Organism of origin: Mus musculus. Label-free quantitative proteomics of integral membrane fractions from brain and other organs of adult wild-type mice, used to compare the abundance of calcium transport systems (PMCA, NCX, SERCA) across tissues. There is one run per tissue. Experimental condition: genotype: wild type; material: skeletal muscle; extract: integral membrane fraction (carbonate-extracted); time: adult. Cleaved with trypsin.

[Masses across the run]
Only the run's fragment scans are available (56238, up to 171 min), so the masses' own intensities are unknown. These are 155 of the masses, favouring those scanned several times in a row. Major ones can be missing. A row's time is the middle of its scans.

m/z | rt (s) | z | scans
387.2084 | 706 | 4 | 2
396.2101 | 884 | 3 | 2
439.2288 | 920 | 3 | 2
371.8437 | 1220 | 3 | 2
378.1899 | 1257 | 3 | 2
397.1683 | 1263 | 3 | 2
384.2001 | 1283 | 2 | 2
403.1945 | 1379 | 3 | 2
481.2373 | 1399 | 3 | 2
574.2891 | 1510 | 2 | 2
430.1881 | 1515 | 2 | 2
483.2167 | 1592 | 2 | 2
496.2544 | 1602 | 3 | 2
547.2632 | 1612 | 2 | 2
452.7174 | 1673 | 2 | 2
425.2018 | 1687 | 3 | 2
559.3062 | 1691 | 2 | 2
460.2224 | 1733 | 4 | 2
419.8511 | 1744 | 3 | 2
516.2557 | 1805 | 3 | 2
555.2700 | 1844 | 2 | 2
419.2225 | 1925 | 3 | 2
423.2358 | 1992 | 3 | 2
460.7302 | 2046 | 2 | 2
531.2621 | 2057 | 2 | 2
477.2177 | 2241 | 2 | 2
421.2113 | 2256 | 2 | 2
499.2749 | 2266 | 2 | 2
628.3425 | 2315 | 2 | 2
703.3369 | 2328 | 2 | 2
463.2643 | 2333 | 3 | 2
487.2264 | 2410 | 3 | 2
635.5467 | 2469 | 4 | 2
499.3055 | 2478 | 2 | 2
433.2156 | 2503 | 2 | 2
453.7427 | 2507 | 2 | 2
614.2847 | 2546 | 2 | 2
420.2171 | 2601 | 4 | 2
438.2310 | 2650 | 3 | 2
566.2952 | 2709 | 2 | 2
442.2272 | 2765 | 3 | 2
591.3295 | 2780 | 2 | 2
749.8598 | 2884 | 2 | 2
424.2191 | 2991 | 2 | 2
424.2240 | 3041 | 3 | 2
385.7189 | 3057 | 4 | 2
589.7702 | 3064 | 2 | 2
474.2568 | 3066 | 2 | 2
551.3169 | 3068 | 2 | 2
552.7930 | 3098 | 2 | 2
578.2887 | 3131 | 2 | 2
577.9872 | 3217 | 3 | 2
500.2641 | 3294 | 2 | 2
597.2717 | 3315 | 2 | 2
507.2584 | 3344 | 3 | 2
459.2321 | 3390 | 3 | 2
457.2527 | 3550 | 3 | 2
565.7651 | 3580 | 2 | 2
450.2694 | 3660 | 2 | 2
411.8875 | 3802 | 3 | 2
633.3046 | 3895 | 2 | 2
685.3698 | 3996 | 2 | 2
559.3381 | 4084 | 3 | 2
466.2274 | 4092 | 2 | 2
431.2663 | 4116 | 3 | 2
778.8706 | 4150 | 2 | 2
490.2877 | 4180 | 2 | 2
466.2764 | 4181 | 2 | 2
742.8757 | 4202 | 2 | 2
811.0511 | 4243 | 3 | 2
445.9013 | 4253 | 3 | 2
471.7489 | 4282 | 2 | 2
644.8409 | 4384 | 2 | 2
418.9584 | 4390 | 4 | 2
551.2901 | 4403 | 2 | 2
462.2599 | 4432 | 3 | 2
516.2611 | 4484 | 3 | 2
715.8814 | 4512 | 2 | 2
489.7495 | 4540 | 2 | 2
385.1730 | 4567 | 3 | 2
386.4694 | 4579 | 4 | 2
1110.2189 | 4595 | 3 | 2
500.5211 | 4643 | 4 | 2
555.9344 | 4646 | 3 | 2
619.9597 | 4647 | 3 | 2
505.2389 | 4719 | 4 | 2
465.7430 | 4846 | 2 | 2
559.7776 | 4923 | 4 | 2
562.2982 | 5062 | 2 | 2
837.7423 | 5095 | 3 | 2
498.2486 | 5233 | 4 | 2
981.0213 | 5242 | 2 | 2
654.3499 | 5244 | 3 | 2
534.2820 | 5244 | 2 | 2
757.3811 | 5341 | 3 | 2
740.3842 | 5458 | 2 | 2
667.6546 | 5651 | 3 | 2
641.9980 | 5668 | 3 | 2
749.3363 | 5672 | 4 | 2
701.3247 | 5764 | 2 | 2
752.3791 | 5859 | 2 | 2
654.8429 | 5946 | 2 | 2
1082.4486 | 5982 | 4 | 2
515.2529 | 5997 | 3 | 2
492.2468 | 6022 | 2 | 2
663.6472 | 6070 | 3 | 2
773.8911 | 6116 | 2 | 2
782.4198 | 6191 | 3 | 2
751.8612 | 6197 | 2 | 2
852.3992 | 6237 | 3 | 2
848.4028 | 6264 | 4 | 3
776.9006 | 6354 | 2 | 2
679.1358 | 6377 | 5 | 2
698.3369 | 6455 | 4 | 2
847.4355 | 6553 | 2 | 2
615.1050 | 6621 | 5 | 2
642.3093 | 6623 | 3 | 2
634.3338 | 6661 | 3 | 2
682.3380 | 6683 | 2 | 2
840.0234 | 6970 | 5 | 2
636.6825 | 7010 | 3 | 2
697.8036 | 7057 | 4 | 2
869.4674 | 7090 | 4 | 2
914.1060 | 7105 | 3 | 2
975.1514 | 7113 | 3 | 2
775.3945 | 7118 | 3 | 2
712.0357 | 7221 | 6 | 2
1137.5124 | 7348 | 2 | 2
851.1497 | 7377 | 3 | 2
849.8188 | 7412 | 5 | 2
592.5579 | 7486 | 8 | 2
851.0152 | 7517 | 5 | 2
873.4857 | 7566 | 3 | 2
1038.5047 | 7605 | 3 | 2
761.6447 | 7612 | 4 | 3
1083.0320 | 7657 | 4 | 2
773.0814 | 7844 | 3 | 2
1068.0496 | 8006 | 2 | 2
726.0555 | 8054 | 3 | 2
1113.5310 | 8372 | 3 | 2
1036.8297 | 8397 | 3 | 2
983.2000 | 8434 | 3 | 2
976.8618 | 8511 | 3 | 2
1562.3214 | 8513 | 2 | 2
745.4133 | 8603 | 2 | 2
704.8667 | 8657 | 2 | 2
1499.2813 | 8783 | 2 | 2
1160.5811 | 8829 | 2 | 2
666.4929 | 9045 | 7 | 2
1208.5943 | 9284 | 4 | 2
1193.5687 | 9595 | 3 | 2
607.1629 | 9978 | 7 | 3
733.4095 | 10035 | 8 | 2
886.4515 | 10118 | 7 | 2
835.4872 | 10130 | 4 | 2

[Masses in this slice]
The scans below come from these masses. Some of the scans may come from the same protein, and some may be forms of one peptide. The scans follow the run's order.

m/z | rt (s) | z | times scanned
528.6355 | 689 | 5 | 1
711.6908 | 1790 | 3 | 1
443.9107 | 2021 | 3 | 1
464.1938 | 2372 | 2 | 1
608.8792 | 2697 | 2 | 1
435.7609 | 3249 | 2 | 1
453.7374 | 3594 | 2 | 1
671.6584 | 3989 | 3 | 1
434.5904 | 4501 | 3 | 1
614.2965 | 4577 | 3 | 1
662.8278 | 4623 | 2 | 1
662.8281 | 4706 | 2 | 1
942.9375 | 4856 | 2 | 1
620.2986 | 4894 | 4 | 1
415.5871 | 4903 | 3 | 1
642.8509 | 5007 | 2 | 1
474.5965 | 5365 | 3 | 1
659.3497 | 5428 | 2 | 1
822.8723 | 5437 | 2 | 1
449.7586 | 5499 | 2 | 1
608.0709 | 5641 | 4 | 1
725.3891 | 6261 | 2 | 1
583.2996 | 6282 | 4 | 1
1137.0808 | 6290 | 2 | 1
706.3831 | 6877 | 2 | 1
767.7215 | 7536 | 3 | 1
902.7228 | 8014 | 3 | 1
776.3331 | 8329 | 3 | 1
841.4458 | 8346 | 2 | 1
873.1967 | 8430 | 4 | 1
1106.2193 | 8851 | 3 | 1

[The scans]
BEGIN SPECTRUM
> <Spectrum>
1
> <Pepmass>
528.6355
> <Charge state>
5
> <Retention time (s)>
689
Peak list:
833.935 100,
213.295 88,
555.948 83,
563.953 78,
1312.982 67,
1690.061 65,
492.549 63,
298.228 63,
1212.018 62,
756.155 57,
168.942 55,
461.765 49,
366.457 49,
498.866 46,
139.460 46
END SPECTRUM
Candidates:
* DTPAC[Carbamidomethyl]PEPGPTDSFMTSSTIPESSK [uncertain, 60%]
* none of these [uncertain, 40%]
From: Leukotriene B4 receptor 1 (Ltb4r, O88855), if the peptide is right
Peak identities:
1212.02	y23++

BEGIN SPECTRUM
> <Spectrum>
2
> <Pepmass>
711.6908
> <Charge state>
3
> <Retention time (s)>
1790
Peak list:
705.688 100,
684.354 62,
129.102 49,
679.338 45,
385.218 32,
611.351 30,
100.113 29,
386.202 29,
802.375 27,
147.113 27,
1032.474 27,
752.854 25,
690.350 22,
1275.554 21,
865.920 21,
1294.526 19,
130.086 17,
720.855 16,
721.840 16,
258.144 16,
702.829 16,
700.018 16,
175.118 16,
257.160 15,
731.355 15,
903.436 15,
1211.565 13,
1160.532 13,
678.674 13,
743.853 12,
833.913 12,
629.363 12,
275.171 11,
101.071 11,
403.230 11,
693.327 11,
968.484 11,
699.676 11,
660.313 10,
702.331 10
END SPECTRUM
Candidates: unassigned

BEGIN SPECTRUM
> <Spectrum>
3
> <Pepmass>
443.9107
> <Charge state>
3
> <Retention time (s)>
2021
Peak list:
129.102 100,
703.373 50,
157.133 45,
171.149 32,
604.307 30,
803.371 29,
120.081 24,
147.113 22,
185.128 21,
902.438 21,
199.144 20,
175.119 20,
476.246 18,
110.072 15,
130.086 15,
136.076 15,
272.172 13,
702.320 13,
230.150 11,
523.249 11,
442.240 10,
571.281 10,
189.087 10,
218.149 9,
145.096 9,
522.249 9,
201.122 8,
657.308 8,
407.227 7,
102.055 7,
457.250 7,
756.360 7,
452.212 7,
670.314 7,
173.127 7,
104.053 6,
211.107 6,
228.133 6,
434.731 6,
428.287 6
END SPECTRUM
Candidates:
* TKVVVTMEHSAK [secure, 99%]
From: Succinyl-CoA:3-ketoacid coenzyme A transferase 1, mitochondrial (Oxct1, Q9D0K2)
Peak identities:
102.06	imm. E
104.05	imm. M
110.07	imm. H
129.10	y1-H2O+
130.09	y1-NH3+
147.11	y1+
201.12	y2-NH3+
218.15	y2+
230.15	b2+
428.29	b4+
442.24	y4+
571.28	y5+
702.32	y6+
803.37	y7+
902.44	y8+

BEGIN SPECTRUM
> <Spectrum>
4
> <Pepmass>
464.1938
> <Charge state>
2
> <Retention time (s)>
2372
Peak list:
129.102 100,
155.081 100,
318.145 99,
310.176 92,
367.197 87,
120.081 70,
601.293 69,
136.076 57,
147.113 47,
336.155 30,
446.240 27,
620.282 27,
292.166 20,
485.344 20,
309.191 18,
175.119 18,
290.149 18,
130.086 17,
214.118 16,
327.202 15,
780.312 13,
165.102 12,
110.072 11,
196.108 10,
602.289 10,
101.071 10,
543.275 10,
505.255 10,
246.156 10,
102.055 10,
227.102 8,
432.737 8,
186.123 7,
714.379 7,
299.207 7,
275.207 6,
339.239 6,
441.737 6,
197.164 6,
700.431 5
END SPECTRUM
Candidates:
* FC[Carbamidomethyl]DVC[Carbamidomethyl]AR [probable, 90%]
From: SH3 and cysteine-rich domain-containing protein 3 (Stac3, Q8BZ71)
Peak identities:
120.08	imm. F
175.12	y1+
246.16	y2+
505.26	y4+
620.28	y5+
780.31	y6+

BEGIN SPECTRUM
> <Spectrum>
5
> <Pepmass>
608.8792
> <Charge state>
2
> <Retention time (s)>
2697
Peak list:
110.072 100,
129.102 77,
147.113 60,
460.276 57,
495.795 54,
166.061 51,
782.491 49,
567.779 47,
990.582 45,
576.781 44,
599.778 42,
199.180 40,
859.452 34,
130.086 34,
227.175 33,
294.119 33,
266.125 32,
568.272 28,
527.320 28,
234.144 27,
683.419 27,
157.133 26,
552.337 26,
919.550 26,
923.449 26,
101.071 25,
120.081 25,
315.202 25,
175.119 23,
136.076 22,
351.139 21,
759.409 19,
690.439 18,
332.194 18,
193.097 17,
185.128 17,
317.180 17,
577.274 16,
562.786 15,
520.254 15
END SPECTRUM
Candidates:
* LLAHVRPPVSK [secure, 99%]
From: ATP-dependent 6-phosphofructokinase, muscle type (Pfkm, P47857)
Peak identities:
110.07	imm. H
129.10	y1-H2O+
130.09	y1-NH3+
147.11	y1+
157.13	internal-LA-CO
185.13	internal-LA
199.18	a2+
227.18	b2+
234.14	y2+
315.20	y3-H2O+
460.28	y8++
495.80	y9++
527.32	y5+
552.34	y10++
683.42	y6+
690.44	b6+
782.49	y7+
919.55	y8+
990.58	y9+

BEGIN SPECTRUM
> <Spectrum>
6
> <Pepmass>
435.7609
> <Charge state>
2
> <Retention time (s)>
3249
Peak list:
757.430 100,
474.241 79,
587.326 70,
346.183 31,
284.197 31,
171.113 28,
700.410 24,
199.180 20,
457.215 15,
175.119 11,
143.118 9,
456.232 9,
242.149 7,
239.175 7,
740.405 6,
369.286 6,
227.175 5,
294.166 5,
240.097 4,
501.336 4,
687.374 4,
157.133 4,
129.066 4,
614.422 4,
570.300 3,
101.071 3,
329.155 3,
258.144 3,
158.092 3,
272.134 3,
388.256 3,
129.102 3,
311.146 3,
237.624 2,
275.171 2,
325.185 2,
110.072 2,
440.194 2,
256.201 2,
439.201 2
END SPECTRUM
Candidates:
* IGLIQGNR [secure, 99%]
From: ATP-dependent 6-phosphofructokinase, muscle type (Pfkm, P47857)
Peak identities:
101.07	imm. Q
143.12	a2+
158.09	y1-NH3+
171.11	b2+
175.12	y1+
199.18	internal-LI-CO
227.18	internal-LI
237.62	y4++
242.15	internal-IQ
256.20	a3+
272.13	y2-NH3+
284.20	b3+
294.17	y5++
329.16	y3-NH3+
346.18	y3+
456.23	y4-H2O+
457.22	y4-NH3+
474.24	y4+
570.30	y5-NH3+
587.33	y5+
700.41	y6+
740.41	y7-NH3+
757.43	y7+

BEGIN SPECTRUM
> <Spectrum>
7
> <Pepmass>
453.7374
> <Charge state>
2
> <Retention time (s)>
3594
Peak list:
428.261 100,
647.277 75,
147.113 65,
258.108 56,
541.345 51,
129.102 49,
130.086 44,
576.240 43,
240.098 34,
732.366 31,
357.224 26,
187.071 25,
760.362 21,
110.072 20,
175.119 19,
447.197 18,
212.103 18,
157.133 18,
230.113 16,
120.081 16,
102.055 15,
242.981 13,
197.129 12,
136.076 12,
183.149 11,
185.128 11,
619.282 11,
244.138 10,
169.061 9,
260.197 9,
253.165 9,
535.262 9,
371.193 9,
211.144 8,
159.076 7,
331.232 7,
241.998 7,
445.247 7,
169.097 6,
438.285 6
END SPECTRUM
Candidates:
* [Formyl]-RFDEAIK [favoured, 80%]
* none of these [outside chance, 20%]
From: ATP-dependent 6-phosphofructokinase, muscle type (Pfkm, P47857), if the peptide is right
Peak identities:
102.06	imm. E
120.08	imm. F
129.10	y1-H2O+
130.09	y1-NH3+
147.11	y1+
260.20	y2+
331.23	y3+
447.20	b3+
576.24	b4+
619.28	a5+
647.28	b5+
732.37	a6+
760.36	b6+

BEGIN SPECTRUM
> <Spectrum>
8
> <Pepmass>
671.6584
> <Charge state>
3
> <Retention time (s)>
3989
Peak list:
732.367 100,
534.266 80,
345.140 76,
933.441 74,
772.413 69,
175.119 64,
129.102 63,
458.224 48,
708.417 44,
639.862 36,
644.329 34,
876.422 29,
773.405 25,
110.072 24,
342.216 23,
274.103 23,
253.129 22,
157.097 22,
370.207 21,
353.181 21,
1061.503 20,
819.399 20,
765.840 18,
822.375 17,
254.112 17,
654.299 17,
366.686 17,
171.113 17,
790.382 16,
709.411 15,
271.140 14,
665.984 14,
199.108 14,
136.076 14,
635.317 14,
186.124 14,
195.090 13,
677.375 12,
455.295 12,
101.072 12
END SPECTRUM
Candidates:
* [Formyl]-KNVLGHM[Oxidation]QQGGSPTPFDR [probable, 90%]
From: ATP-dependent 6-phosphofructokinase, muscle type (Pfkm, P47857)
Peak identities:
101.07	imm. Q
110.07	imm. H
129.10	a1+
136.08	b2++
157.10	b1+
171.11	internal-LG
175.12	y1+
199.11	internal-PT
253.13	b2-H2O+
254.11	b2-NH3+
271.14	b2+
342.22	a3+
353.18	b3-NH3+
366.69	y6++
370.21	b3+
458.22	y9-H2O++
534.27	y4+
635.32	y5+
665.98	parent-NH3+++
677.38	b6+
732.37	y6+
765.84	y14++
790.38	y15-CH4SO++
819.40	y7+
822.38	y15++
876.42	y8+
933.44	y9+
1061.50	y10+

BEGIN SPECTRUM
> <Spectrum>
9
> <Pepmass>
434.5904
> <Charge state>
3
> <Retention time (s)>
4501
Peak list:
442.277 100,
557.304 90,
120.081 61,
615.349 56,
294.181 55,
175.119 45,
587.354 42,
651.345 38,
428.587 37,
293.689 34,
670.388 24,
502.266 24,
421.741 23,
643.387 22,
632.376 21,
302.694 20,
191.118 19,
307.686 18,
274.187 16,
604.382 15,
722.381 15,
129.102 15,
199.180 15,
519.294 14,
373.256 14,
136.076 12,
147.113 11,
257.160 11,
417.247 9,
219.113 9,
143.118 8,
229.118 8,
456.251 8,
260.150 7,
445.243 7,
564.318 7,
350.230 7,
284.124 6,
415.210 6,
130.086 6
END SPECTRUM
Candidates:
* [Acetyl]-MAALKLLSSGLR [uncertain, 55%]
* none of these [uncertain, 45%]
From: Succinyl-CoA:3-ketoacid coenzyme A transferase 1, mitochondrial (Oxct1, Q9D0K2), if the peptide is right
Peak identities:
175.12	y1+
260.15	y5++
307.69	y6-H2O++
428.59	parent-H2O+++
502.27	y5-NH3+
519.29	y5+
557.30	b5+
564.32	b11++
615.35	y6-NH3+
632.38	y6+
670.39	b6+

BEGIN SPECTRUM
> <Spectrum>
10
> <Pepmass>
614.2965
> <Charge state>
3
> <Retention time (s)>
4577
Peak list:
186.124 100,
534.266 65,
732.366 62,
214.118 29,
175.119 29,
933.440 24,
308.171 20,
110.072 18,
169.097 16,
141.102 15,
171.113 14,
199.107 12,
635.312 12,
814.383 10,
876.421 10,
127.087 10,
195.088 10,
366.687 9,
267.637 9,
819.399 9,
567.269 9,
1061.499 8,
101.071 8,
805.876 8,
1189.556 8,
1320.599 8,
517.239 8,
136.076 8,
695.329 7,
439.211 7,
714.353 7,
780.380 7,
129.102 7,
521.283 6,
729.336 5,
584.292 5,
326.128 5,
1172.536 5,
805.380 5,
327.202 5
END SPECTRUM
Against scan 8, this peptide measures about 172.09 Da lighter. The peaks in common include that scan's y4+, y5+, y6+, y6++, y7+, y8+, y9+ and y10+.
Candidates:
* NVLGHMQQGGSPTPFDR [secure, 99%]
From: ATP-dependent 6-phosphofructokinase, muscle type (Pfkm, P47857)
Peak identities:
101.07	imm. Q
110.07	imm. H
171.11	internal-LG
175.12	y1+
186.12	a2+
195.09	internal-GH
199.11	internal-PT
214.12	b2+
267.64	y4++
308.17	internal-LGH
326.13	internal-GHM
327.20	b3+
366.69	y6++
439.21	internal-LGHM
517.24	y4-NH3+
521.28	b5+
534.27	y4+
635.31	y5+
714.35	y6-H2O+
729.34	y13++
732.37	y6+
780.38	b7+
805.38	y15-H2O++
805.88	y15-NH3++
814.38	y15++
819.40	y7+
876.42	y8+
933.44	y9+
1061.50	y10+
1172.54	y11-NH3+
1189.56	y11+
1320.60	y12+

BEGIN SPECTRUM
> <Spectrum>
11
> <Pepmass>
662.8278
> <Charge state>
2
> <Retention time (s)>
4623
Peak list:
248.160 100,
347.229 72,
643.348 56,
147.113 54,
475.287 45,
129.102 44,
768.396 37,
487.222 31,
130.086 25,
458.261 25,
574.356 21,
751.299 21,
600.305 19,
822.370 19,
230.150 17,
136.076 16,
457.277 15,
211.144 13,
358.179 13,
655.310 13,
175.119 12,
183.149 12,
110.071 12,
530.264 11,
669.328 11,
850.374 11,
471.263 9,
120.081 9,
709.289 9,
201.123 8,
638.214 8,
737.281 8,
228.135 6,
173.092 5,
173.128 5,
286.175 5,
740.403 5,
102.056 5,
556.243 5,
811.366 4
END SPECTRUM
Candidates:
* LPLM[Oxidation]EC[Trioxidation]VQVTK [probable, 85%]
* none of these [outside chance, 15%]
From: ATP-dependent 6-phosphofructokinase, muscle type (Pfkm, P47857) (or a close relative)
Peak identities:
102.06	imm. E
129.10	y1-H2O+
130.09	y1-NH3+
147.11	y1+
173.13	internal-VT-CO
183.15	a2+
201.12	internal-VT
211.14	b2+
228.14	internal-VQ
230.15	y2-H2O+
248.16	y2+
347.23	y3+
358.18	internal-PLM[Oxidation]
457.28	y4-H2O+
458.26	y4-NH3+
471.26	b4+
475.29	y4+
487.22	internal-PLM[Oxidation]E
574.36	y5+
600.31	b5+
638.21	internal-PLM[Oxidation]EC[Trioxidation]
737.28	internal-PLM[Oxidation]EC[Trioxidation]V
751.30	b6+
822.37	a7+
850.37	b7+

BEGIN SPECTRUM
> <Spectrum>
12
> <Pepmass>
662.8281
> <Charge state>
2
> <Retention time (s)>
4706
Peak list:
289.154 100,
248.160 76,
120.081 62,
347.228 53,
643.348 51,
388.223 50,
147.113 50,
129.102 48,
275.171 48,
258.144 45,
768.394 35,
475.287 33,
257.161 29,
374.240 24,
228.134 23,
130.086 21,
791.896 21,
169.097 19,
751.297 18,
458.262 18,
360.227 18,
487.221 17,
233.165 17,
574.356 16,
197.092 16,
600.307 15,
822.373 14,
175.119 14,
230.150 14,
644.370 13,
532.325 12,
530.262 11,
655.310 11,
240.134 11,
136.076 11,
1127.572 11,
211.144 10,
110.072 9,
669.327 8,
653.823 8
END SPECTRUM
The same precursor as scan 11. The peaks in common include that scan's b2+, b5+, b6+, y1+, y2+, y3+, y4+ and y5+.
Candidates:
* LPLM[Oxidation]EC[Trioxidation]VQVTK [probable, 90%]
From: ATP-dependent 6-phosphofructokinase, muscle type (Pfkm, P47857) (or a close relative)
Peak identities:
129.10	y1-H2O+
130.09	y1-NH3+
147.11	y1+
211.14	b2+
230.15	y2-H2O+
248.16	y2+
347.23	y3+
458.26	y4-NH3+
475.29	y4+
487.22	internal-PLM[Oxidation]E
574.36	y5+
600.31	b5+
653.82	parent-H2O++
751.30	b6+

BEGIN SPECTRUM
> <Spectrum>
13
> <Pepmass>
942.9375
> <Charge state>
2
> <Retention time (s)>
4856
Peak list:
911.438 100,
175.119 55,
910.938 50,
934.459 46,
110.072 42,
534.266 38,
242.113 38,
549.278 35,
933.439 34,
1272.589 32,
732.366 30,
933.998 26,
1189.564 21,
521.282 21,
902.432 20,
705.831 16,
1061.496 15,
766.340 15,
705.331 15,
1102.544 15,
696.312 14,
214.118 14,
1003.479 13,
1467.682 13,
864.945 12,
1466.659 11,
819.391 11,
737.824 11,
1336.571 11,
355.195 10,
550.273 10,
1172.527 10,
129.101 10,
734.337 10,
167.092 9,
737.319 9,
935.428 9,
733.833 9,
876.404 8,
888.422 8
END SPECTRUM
Relative to scan 8, this peptide measures about 128.09 Da lighter. The peaks in common include scan 8's y1+, y4+, y6+, y7+, y8+, y9+ and y10+. Moved by the same mass: scan 8's b3+ to 242.11 (b2+ here), b6+ to 549.28 (b5+ here).
Candidates:
* [Formyl]-NVLGHM[Oxidation]QQGGSPTPFDR [probable, 85%]
* none of these [outside chance, 15%]
From: ATP-dependent 6-phosphofructokinase, muscle type (Pfkm, P47857)
Peak identities:
110.07	imm. H
175.12	y1+
214.12	a2+
242.11	b2+
355.20	b3+
521.28	a5+
534.27	y4+
549.28	b5+
696.31	b6+
705.33	y13-CH4SO++
705.83	y13-CH4SO++ M+1
732.37	y6+
737.32	y13++
737.82	y13++ M+1
819.39	y7+
876.40	y8+
910.94	parent-CH4SO++
911.44	parent-CH4SO++ M+1
933.44	y9+
1061.50	y10+
1172.53	y11-NH3+
1189.56	y11+
1272.59	y12-CH4SO+
1336.57	y12+

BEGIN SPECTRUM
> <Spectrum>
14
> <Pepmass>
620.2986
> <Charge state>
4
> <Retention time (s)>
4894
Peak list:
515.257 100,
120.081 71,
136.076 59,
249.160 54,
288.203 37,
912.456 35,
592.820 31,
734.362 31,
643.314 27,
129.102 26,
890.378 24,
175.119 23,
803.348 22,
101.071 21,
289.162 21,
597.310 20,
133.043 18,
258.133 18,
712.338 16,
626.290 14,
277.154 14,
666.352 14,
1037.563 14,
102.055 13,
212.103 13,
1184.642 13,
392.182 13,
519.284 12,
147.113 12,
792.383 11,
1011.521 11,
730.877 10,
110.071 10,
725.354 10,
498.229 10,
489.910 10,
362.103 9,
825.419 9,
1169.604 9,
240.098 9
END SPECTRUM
Candidates:
* IKEHLTESVFFEQSC[Carbamidomethyl]QPENR [secure, 99%]
From: Motile sperm domain-containing protein 1 (Mospd1, Q8VEL0)
Peak identities:
101.07	imm. Q
102.06	imm. E
110.07	imm. H
120.08	imm. F
133.04	imm. C(cam)
175.12	y1+
258.13	y4++
289.16	y2+
498.23	y4-NH3+
515.26	y4+
519.28	b9++
592.82	b10++
626.29	y5-NH3+
643.31	y5+
666.35	b11++
730.88	b12++
803.35	y6+
890.38	y7+
1037.56	b9+
1184.64	b10+
Probably co-isolated: LYDPNSGTVSLDGHDIR/3 at m/z 620.30, with b2+ 277.15, y2+ 288.20, b3+ 392.18, y5+ 597.31, y6+ 712.34, y7+ 825.42, y8+ 912.46, y9+ 1011.52

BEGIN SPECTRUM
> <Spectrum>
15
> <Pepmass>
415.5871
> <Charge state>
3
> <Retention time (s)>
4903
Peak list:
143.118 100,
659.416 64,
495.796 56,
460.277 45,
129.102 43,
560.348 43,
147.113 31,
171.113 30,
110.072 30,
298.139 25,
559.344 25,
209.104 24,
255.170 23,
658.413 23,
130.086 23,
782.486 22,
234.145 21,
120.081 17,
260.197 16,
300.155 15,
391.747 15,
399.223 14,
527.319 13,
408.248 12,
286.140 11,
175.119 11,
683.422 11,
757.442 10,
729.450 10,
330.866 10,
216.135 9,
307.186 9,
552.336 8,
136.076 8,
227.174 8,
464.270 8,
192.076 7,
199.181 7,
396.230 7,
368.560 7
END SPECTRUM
Compared with scan 5, the neutral mass is about 28.00 Da heavier. The peaks in common include scan 5's y1+, y2+, y5+, y6+, y7+, y8++, y9++ and y10++. Moved by the same mass: scan 5's b2+ to 255.17.
Candidates:
* [Formyl]-LLAHVRPPVSK [favoured, 80%]
* none of these [outside chance, 20%]
From: ATP-dependent 6-phosphofructokinase, muscle type (Pfkm, P47857), if the peptide is right
Peak identities:
110.07	imm. H
129.10	y1-H2O+
130.09	y1-NH3+
147.11	y1+
216.14	y2-H2O+
227.17	a2+
234.15	y2+
255.17	b2+
307.19	y8+++
330.87	y9+++
368.56	y10+++
391.75	y7++
408.25	b7++
460.28	y8++
464.27	internal-AHVR
495.80	y9++
527.32	y5+
552.34	y10++
683.42	y6+
782.49	y7+

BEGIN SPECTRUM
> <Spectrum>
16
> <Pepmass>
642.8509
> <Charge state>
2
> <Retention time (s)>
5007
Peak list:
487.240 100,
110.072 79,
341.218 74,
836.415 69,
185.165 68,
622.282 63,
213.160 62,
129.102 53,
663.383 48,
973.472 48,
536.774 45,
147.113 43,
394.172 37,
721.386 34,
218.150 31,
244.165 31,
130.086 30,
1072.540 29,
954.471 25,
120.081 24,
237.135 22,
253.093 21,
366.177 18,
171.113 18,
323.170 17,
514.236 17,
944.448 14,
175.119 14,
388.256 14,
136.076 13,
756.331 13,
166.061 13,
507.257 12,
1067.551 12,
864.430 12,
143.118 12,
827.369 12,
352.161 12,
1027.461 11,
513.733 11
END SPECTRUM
Candidates:
* LVVHDGFEGLAK [secure, 99%]
From: ATP-dependent 6-phosphofructokinase, muscle type (Pfkm, P47857)
Peak identities:
110.07	imm. H
120.08	imm. F
129.10	y1-H2O+
130.09	y1-NH3+
143.12	internal-GL-CO
147.11	y1+
171.11	internal-GL
185.17	a2+
213.16	b2+
218.15	y2+
237.14	internal-VH
253.09	internal-HD
352.16	internal-VHD
388.26	y4+
487.24	y9++
536.77	y10++
721.39	y7+
836.42	y8+
954.47	b9+
973.47	y9+
1067.55	b10+
1072.54	y10+

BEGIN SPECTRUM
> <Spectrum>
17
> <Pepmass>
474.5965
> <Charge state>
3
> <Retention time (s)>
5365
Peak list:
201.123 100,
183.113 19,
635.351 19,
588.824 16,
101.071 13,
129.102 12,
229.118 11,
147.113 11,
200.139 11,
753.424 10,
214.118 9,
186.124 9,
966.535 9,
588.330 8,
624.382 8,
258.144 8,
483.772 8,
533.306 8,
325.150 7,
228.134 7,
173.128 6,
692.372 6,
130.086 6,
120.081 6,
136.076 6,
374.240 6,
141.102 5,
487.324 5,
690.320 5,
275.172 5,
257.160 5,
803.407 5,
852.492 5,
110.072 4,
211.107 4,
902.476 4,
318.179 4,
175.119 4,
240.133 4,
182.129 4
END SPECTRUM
Candidates:
* DLQVNVEHLVQK [secure, 99%]
From: ATP-dependent 6-phosphofructokinase, muscle type (Pfkm, P47857)
Peak identities:
101.07	imm. Q
110.07	imm. H
129.10	y1-H2O+
130.09	y1-NH3+
147.11	y1+
186.12	internal-VN-CO
200.14	internal-QV-CO
201.12	a2+
211.11	b2-H2O+
214.12	internal-VN
228.13	internal-QV
229.12	b2+
257.16	y2-H2O+
258.14	y2-NH3+
275.17	y2+
374.24	y3+
483.77	y8++
487.32	y4+
533.31	y9++
588.33	y10-H2O++
588.82	y10-NH3++
624.38	y5+
753.42	y6+
852.49	y7+
966.54	y8+

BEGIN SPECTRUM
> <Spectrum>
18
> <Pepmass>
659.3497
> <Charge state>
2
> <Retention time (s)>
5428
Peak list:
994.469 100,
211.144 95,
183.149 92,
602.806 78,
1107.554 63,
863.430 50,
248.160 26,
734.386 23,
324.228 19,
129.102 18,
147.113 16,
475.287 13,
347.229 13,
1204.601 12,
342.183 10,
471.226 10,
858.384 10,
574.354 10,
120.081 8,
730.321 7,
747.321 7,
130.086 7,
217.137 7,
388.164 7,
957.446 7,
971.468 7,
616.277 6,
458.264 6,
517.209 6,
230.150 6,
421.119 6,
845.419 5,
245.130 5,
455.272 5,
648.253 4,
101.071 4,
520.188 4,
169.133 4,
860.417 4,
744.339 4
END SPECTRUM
Against scan 11, this peptide measures about 6.96 Da lighter. The peaks in common include scan 11's b2+, y1+, y2+, y3+, y4+ and y5+. Shifted by that mass: scan 11's b6+ to 744.34.
Candidates:
* LPLMEC[Carbamidomethyl]VQVTK [secure, 99%]
From: ATP-dependent 6-phosphofructokinase, muscle type (Pfkm, P47857) (or a close relative)
Peak identities:
101.07	imm. Q
129.10	y1-H2O+
130.09	y1-NH3+
147.11	y1+
183.15	a2+
211.14	b2+
217.14	internal-LM-CO
230.15	y2-H2O+
245.13	internal-LM
248.16	y2+
324.23	b3+
342.18	internal-PLM
347.23	y3+
388.16	internal-C[Carbamidomethyl]VQ
421.12	internal-MEC[Carbamidomethyl]
455.27	b4+
458.26	y4-NH3+
471.23	internal-PLME
475.29	y4+
517.21	internal-EC[Carbamidomethyl]VQ
520.19	internal-MEC[Carbamidomethyl]V
574.35	y5+
602.81	y10++
730.32	internal-PLMEC[Carbamidomethyl]V
734.39	y6+
744.34	b6+
845.42	y7-H2O+
863.43	y7+
971.47	b8+
994.47	y8+
1107.55	y9+
1204.60	y10+

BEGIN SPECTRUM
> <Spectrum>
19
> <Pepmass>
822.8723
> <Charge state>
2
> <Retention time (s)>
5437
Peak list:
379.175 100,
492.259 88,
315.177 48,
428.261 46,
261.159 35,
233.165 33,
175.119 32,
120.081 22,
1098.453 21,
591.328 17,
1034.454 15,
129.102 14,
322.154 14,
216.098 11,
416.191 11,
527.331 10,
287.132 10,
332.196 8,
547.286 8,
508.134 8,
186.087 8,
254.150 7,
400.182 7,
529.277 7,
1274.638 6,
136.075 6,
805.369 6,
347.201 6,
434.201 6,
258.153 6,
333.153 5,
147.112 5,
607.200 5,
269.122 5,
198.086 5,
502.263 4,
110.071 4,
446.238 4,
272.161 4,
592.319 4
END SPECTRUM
Candidates:
* IFANTPDSGC[Trioxidation]VLGM[Oxidation]R [probable, 85%]
* none of these [outside chance, 15%]
From: ATP-dependent 6-phosphofructokinase, muscle type (Pfkm, P47857)
Peak identities:
120.08	imm. F
175.12	y1+
186.09	internal-AN
198.09	internal-NT-H2O
216.10	internal-NT
233.17	a2+
261.16	b2+
269.12	internal-ANT-H2O
287.13	internal-ANT
315.18	y3-CH4SO+
322.15	y2+
332.20	b3+
333.15	internal-FAN
379.18	y3+
428.26	y4-CH4SO+
434.20	internal-FANT
446.24	b4+
492.26	y4+
508.13	internal-PDSGC[Trioxidation]
527.33	y5-CH4SO+
529.28	b5-H2O+
547.29	b5+
591.33	y5+
607.20	internal-PDSGC[Trioxidation]V
1034.45	y10-CH4SO+
1098.45	y10+

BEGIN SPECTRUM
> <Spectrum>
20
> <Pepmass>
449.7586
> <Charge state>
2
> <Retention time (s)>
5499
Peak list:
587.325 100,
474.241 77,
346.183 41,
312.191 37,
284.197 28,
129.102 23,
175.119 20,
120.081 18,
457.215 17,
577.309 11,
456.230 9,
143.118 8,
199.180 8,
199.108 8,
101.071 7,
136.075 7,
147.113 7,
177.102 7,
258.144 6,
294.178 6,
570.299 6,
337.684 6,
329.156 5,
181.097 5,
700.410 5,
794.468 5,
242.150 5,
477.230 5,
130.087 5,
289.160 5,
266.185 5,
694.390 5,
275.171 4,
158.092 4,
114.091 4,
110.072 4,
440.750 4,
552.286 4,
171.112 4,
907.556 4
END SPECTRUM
Relative to scan 6, this peptide measures about 28.00 Da heavier. The peaks in common include scan 6's y1+, y3+, y4+, y5+ and y6+. Shifted by that mass: scan 6's b2+ to 199.11, b3+ to 312.19.
Candidates:
* [Formyl]-IGLIQGNR [probable, 90%]
From: ATP-dependent 6-phosphofructokinase, muscle type (Pfkm, P47857)
Peak identities:
101.07	imm. Q
114.09	a1+
158.09	y1-NH3+
171.11	a2+
175.12	y1+
181.10	b2-H2O+
199.11	b2+
242.15	internal-IQ
284.20	a3+
289.16	y2+
294.18	b3-H2O+
312.19	b3+
329.16	y3-NH3+
346.18	y3+
440.75	parent-H2O++
456.23	y4-H2O+
457.22	y4-NH3+
474.24	y4+
570.30	y5-NH3+
587.33	y5+
700.41	y6+

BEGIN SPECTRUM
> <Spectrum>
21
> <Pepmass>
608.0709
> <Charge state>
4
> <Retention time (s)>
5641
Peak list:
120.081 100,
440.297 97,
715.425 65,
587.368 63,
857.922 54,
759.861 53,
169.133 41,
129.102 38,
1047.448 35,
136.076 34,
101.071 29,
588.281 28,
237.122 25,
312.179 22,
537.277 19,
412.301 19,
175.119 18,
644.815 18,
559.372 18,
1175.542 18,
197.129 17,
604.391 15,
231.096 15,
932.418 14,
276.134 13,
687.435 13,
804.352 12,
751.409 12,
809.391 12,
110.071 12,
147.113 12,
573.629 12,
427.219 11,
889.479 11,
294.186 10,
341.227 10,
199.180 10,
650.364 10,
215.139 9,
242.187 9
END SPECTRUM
Candidates:
* RALVFQPVTELKDQTDFEHR [secure, 99%]
From: ATP-dependent 6-phosphofructokinase, muscle type (Pfkm, P47857)
Peak identities:
101.07	imm. Q
110.07	imm. H
120.08	imm. F
169.13	internal-PV-CO
175.12	y1+
197.13	internal-PV
231.10	internal-TE
242.19	internal-LK
276.13	internal-FQ
294.19	b5++
312.18	y2+
341.23	b3+
412.30	a4+
427.22	internal-PVTE
440.30	b4+
559.37	a5+
587.37	b5+
588.28	y4+
644.82	y10++
715.43	b6+
759.86	y12++
804.35	y6+
809.39	y13++
857.92	y14++
932.42	y7+
1047.45	y8+
1175.54	y9+

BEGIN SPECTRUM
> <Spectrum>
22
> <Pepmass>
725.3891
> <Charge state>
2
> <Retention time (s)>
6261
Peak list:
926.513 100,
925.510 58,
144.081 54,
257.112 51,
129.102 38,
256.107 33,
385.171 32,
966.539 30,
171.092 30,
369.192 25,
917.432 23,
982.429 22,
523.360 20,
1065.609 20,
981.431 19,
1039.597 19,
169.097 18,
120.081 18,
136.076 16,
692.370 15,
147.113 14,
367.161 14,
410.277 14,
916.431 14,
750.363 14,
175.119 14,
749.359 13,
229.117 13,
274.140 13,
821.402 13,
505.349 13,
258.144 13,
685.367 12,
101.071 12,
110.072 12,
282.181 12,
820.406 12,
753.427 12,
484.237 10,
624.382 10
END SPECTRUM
Candidates:
* [Formyl]-DLQVNVEHLVQK [uncertain, 40%]
* none of these [uncertain, 60%]
From: ATP-dependent 6-phosphofructokinase, muscle type (Pfkm, P47857), if the peptide is right
Peak identities:
101.07	imm. Q
110.07	imm. H
129.10	y1-H2O+
147.11	y1+
229.12	a2+
257.11	b2+
258.14	y2-NH3+
367.16	b3-H2O+
385.17	b3+
484.24	b4+
624.38	y5+
753.43	y6+
966.54	y8+
1065.61	y9+

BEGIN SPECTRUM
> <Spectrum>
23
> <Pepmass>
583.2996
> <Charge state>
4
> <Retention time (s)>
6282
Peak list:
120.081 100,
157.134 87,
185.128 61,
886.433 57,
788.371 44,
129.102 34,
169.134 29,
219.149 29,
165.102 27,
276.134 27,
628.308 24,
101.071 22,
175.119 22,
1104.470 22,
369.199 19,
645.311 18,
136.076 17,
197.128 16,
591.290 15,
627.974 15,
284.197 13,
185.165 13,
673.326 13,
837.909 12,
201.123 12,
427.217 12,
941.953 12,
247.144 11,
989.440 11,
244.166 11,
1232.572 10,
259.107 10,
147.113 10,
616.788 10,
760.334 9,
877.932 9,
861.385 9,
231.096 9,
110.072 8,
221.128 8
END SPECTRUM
Candidates:
* ALVFQPVTELKDQTDFEH[Carbamidomethyl]R [probable, 90%]
From: ATP-dependent 6-phosphofructokinase, muscle type (Pfkm, P47857)
Peak identities:
101.07	imm. Q
110.07	imm. H
120.08	imm. F
157.13	a2+
169.13	internal-PV-CO
175.12	y1+
185.13	b2+
197.13	internal-PV
201.12	internal-VT
219.15	internal-VF-CO
231.10	internal-TE
247.14	internal-VF
276.13	internal-FQ
284.20	b3+
369.20	y2+
427.22	internal-PVTE
591.29	y14+++
616.79	y9++
645.31	y4+
673.33	y10++
760.33	y5+
788.37	y12++
837.91	y13++
861.39	y6+
877.93	y14-NH3++
886.43	y14++
941.95	y15-NH3++
989.44	y7+
1104.47	y8+
1232.57	y9+

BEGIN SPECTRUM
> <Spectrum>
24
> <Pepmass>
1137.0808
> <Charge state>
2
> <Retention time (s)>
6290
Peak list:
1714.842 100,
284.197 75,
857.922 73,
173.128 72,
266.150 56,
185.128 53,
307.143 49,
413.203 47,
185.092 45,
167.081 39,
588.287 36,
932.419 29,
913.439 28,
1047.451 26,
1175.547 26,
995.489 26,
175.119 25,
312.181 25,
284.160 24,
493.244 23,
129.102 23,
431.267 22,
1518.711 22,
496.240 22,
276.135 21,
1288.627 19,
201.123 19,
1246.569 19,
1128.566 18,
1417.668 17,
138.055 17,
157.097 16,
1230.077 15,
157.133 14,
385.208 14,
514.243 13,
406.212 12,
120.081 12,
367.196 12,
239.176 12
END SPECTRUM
Relative to scan 23, the neutral mass is about 57.02 Da lighter. Shared peaks include scan 23's b2+, b3+ and y1+. Shifted by that mass: that scan's y2+ to 312.18, y4+ to 588.29, y7+ to 932.42, y8+ to 1047.45, y9+ to 1175.55.
Candidates:
* ALVFQPVTELKDQTDFEHR [secure, 99%]
From: ATP-dependent 6-phosphofructokinase, muscle type (Pfkm, P47857)
Peak identities:
120.08	imm. F
157.13	a2+
173.13	internal-VT-CO
175.12	y1+
185.13	b2+
201.12	internal-VT
276.14	internal-FQ
284.20	b3+
312.18	y2+
431.27	b4+
588.29	y4+
857.92	y14++
913.44	y15-NH3++
932.42	y7+
995.49	y16++
1047.45	y8+
1128.57	parent-NH3++
1175.55	y9+
1288.63	y10+
1417.67	y11+
1518.71	y12+
1714.84	y14+

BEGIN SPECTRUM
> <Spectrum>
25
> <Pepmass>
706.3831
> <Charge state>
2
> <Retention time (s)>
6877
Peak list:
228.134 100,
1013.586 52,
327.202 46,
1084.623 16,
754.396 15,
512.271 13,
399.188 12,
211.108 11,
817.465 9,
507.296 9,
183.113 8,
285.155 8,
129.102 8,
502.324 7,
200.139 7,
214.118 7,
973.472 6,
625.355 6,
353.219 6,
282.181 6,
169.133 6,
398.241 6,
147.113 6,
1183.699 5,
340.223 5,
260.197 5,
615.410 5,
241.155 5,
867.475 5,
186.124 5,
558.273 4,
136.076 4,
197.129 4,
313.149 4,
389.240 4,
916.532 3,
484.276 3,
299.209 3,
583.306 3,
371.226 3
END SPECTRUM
Candidates:
* [Formyl]-VLVVHDGFEGLAK [uncertain, 40%]
* none of these [uncertain, 60%]
From: ATP-dependent 6-phosphofructokinase, muscle type (Pfkm, P47857), if the peptide is right
Peak identities:
129.10	y1-H2O+
147.11	y1+
200.14	y2-H2O+
241.16	b2+
340.22	b3+
371.23	y4-NH3+
973.47	y9+

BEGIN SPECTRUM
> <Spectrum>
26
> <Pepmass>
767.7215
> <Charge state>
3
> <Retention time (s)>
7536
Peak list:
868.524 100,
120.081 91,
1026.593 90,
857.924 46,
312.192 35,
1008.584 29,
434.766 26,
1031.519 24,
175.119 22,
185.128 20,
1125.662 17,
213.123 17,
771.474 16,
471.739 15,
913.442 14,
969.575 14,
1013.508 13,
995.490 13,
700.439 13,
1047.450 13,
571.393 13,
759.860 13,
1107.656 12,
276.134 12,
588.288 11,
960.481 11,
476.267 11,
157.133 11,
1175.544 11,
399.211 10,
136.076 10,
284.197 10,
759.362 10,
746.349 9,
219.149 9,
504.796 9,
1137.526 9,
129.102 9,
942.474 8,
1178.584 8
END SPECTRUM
Against scan 24, the neutral mass is about 28.00 Da heavier. Recurring here: scan 24's y1+, y4+, y8+, y9+ and y14++. Moved by the same mass: scan 24's b2+ to 213.12, b3+ to 312.19.
Candidates:
* [Formyl]-ALVFQPVTELKDQTDFEHR [favoured, 75%]
* none of these [outside chance, 25%]
From: ATP-dependent 6-phosphofructokinase, muscle type (Pfkm, P47857), if the peptide is right
Peak identities:
120.08	imm. F
175.12	y1+
185.13	a2+
213.12	b2+
284.20	a3+
312.19	b3+
588.29	y4+
759.86	y12++
857.92	y14++
913.44	y15-NH3++
995.49	b17++
1047.45	y8+
1175.54	y9+

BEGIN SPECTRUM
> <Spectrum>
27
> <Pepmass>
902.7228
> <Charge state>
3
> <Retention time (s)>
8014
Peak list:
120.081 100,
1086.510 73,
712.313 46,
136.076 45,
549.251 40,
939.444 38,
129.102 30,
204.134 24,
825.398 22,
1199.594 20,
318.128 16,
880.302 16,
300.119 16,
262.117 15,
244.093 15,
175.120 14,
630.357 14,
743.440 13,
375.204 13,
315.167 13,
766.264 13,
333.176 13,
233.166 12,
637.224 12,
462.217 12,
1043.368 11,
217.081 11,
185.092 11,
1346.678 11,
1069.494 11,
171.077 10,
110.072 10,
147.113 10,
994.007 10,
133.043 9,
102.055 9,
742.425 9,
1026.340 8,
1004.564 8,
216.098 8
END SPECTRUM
Candidates:
* NEKC[Trioxidation]NENYTTDFIFNLYSEEGK [probable, 85%]
* none of these [outside chance, 15%]
From: ATP-dependent 6-phosphofructokinase, muscle type (Pfkm, P47857)
Peak identities:
102.06	imm. E
120.08	imm. F
129.10	y1-H2O+
136.08	imm. Y
147.11	y1+
204.13	y2+
216.10	a2+
217.08	internal-TD
244.09	b2+
262.12	internal-FN
300.12	internal-TTD-H2O
315.17	y3-H2O+
318.13	internal-TTD
333.18	y3+
375.20	internal-IFN
462.22	y4+
549.25	y5+
637.22	b5+
712.31	y6+
766.26	b6+
825.40	y7+
880.30	b7+
939.44	y8+
1026.34	b8-NH3+
1043.37	b8+
1069.49	y9-NH3+
1086.51	y9+
1199.59	y10+

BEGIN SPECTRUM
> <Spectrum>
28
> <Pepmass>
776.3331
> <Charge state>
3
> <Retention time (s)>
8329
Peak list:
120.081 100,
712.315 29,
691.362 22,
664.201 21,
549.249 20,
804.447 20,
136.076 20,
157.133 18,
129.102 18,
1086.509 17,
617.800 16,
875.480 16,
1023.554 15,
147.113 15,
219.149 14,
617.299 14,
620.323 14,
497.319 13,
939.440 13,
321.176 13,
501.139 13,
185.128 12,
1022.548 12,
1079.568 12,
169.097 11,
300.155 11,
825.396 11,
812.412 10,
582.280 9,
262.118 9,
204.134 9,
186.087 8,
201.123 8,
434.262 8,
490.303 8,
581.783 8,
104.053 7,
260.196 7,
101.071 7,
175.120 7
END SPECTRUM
Candidates:
* C[Carbamidomethyl]N[Ammonia-loss]ENYTTDFIFNLYSEEGK [outside chance, 35%]
* C[Carbamidomethyl]NEN[Ammonia-loss]YTTDFIFNLYSEEGK [outside chance, 35%]
* none of these [outside chance, 30%]
The peaks do not settle the modification site.
From: ATP-dependent 6-phosphofructokinase, muscle type (Pfkm, P47857), if the peptide is right
Peak identities (best match):
120.08	imm. F
129.10	y1-H2O+
136.08	imm. Y
147.11	y1+
204.13	y2+
262.12	internal-FN
501.14	b4+
549.25	y5+
664.20	b5+
712.32	y6+
825.40	y7+
939.44	y8+
1086.51	y9+

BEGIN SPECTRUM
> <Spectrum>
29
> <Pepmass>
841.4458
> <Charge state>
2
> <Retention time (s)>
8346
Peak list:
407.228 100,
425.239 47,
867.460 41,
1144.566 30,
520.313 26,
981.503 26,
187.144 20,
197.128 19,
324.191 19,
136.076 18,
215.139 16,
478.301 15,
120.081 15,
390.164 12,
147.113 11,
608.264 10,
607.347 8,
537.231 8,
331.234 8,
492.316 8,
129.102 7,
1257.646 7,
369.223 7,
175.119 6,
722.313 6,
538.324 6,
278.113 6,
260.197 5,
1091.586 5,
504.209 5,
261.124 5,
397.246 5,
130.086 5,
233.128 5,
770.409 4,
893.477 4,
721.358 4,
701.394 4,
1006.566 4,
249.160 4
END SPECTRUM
Candidates:
* [Gln->pyro-Glu]-QVLTLYNPYEFALK [secure, 99%]
From: Motile sperm domain-containing protein 1 (Mospd1, Q8VEL0)
Peak identities:
120.08	imm. F
129.10	y1-H2O+
130.09	y1-NH3+
136.08	imm. Y
147.11	y1+
187.14	internal-LT-CO
197.13	internal-LT-H2O
215.14	internal-LT
233.13	internal-PY-CO
260.20	y2+
261.12	internal-PY
278.11	internal-YN
324.19	b3+
331.23	y3+
390.16	internal-PYE
397.25	a4+
407.23	b4-H2O+
425.24	b4+
478.30	y4+
504.21	internal-NPYE
520.31	b5-H2O+
537.23	internal-PYEF
538.32	b5+
607.35	y5+
721.36	internal-PYEFAL
770.41	y6+
867.46	y7+
981.50	y8+
1144.57	y9+
1257.65	y10+

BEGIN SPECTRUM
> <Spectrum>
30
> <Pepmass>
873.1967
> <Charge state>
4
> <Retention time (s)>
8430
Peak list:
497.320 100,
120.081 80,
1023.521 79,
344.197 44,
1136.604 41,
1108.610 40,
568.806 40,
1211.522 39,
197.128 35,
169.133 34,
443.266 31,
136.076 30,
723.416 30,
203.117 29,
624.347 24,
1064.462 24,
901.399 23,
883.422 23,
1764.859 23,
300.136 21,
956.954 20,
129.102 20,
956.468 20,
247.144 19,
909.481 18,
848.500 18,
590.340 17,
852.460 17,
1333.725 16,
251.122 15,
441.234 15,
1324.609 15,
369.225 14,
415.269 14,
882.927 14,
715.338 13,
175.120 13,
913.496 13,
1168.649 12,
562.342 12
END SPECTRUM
Candidates:
* RQPELVEGNLPVFVFPTELIFYADDQSTHK [probable, 90%]
From: Motile sperm domain-containing protein 1 (Mospd1, Q8VEL0)
Peak identities:
120.08	imm. F
129.10	y1-H2O+
136.08	imm. Y
169.13	internal-PV-CO
197.13	internal-PV
247.14	internal-VF
344.20	internal-PVF
441.23	internal-PTEL
443.27	internal-PVFV
568.81	b10++
624.35	b5+
715.34	y6+
723.42	b6+
852.46	b7+
882.93	y15++
883.42	y15++ M+1
901.40	y8+
909.48	b8+
956.47	y16++
1023.52	b9+
1064.46	y9+
1108.61	a10+
1136.60	b10+
1211.52	y10+
1324.61	y11+
1764.86	y15+

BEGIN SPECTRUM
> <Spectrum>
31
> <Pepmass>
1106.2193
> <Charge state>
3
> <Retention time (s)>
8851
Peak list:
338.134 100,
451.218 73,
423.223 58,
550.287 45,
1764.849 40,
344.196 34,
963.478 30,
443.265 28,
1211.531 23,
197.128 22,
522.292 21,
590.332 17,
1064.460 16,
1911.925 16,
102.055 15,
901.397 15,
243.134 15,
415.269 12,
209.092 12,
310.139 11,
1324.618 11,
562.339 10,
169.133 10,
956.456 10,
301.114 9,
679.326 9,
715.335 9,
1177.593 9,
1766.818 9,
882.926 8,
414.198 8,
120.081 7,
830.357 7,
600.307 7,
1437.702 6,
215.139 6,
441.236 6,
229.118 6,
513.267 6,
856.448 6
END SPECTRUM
Against scan 30, the neutral mass is about 173.12 Da lighter. Recurring here: that scan's y6+, y8+, y9+, y10+, y11+, y15+, y15++ and y16++. Moved by the same mass: that scan's b5+ to 451.22 (b4+ here), b6+ to 550.29 (b5+ here), b7+ to 679.33 (b6+ here), b10+ to 963.48 (b9+ here).
Candidates:
* [Gln->pyro-Glu]-QPELVEGNLPVFVFPTELIFYADDQSTHK [secure, 99%]
From: Motile sperm domain-containing protein 1 (Mospd1, Q8VEL0)
Peak identities:
102.06	imm. E
120.08	imm. F
169.13	internal-PV-CO
197.13	internal-PV
209.09	b2+
215.14	internal-EL-CO
229.12	internal-VE
243.13	internal-EL
301.11	internal-EGN
310.14	a3+
338.13	b3+
344.20	internal-PVF
414.20	internal-EGNL
423.22	a4+
441.24	internal-PTEL
443.27	internal-PVFV
451.22	b4+
522.29	a5+
550.29	b5+
590.33	internal-PVFVF
600.31	y5+
679.33	b6+
715.34	y6+
830.36	y7+
882.93	y15++
901.40	y8+
956.46	y16++
963.48	b9+
1064.46	y9+
1177.59	y20++
1211.53	y10+
1324.62	y11+
1437.70	y12+
1764.85	y15+
1911.93	y16+

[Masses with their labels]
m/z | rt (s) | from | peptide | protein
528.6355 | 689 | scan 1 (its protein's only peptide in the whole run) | DTPAC[Carbamidomethyl]PEPGPTDSFMTSSTIPESSK (uncertain) | Ltb4r, if the peptide is right (rests on one peptide)
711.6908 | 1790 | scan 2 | not assigned | -
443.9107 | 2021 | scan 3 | TKVVVTMEHSAK | Oxct1
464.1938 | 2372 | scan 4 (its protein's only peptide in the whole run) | FC[Carbamidomethyl]DVC[Carbamidomethyl]AR | Stac3 (rests on one peptide)
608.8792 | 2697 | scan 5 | LLAHVRPPVSK | Pfkm
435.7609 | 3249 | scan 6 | IGLIQGNR | Pfkm
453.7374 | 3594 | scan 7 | [Formyl]-RFDEAIK (uncertain) | Pfkm, if the peptide is right
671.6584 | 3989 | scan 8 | [Formyl]-KNVLGHM[Oxidation]QQGGSPTPFDR | Pfkm
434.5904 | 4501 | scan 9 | [Acetyl]-MAALKLLSSGLR (uncertain) | Oxct1, if the peptide is right
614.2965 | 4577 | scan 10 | NVLGHMQQGGSPTPFDR | Pfkm
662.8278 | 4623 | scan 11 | LPLM[Oxidation]EC[Trioxidation]VQVTK | Pfkm (or a close relative)
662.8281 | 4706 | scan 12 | LPLM[Oxidation]EC[Trioxidation]VQVTK | Pfkm (or a close relative)
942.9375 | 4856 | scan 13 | [Formyl]-NVLGHM[Oxidation]QQGGSPTPFDR | Pfkm
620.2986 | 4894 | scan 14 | IKEHLTESVFFEQSC[Carbamidomethyl]QPENR | Mospd1
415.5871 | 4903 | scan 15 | [Formyl]-LLAHVRPPVSK (uncertain) | Pfkm, if the peptide is right
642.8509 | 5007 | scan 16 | LVVHDGFEGLAK | Pfkm
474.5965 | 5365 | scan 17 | DLQVNVEHLVQK | Pfkm
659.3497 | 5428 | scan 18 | LPLMEC[Carbamidomethyl]VQVTK | Pfkm (or a close relative)
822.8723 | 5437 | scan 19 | IFANTPDSGC[Trioxidation]VLGM[Oxidation]R | Pfkm
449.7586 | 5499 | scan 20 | [Formyl]-IGLIQGNR | Pfkm
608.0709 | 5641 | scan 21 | RALVFQPVTELKDQTDFEHR | Pfkm
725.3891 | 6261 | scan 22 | [Formyl]-DLQVNVEHLVQK (only a guess) | Pfkm, if the peptide is right
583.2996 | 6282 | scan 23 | ALVFQPVTELKDQTDFEH[Carbamidomethyl]R | Pfkm
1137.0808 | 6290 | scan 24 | ALVFQPVTELKDQTDFEHR | Pfkm
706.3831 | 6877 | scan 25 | [Formyl]-VLVVHDGFEGLAK (only a guess) | Pfkm, if the peptide is right
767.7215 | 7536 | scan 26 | [Formyl]-ALVFQPVTELKDQTDFEHR (uncertain) | Pfkm, if the peptide is right
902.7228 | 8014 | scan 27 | NEKC[Trioxidation]NENYTTDFIFNLYSEEGK | Pfkm
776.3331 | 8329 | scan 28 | C[Carbamidomethyl]N[Ammonia-loss]ENYTTDFIFNLYSEEGK (only a guess) | Pfkm, if the peptide is right
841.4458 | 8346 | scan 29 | [Gln->pyro-Glu]-QVLTLYNPYEFALK | Mospd1
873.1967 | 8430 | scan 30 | RQPELVEGNLPVFVFPTELIFYADDQSTHK | Mospd1
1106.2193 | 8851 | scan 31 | [Gln->pyro-Glu]-QPELVEGNLPVFVFPTELIFYADDQSTHK | Mospd1

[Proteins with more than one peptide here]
- Scans 5, 6, 8, 10, 11, 12, 13, 16, 17, 18, 19, 20, 21, 23, 24 and 27: 11 peptides of ATP-dependent 6-phosphofructokinase, muscle type (Pfkm, P47857). These scans cover residues 346-356, 387-397, 425-432, 434-445, 604-615, 628-649, 656-673, 700-714 and 716-735 of its 780 residues. 1 of the peptides could also come from a close relative. Scans 7, 15, 22, 25, 26 and 28 may belong here too.
- Scans 14, 29, 30 and 31: 4 peptides of Motile sperm domain-containing protein 1 (Mospd1, Q8VEL0). These scans cover residues 6-49 and 133-152 of its 213 residues.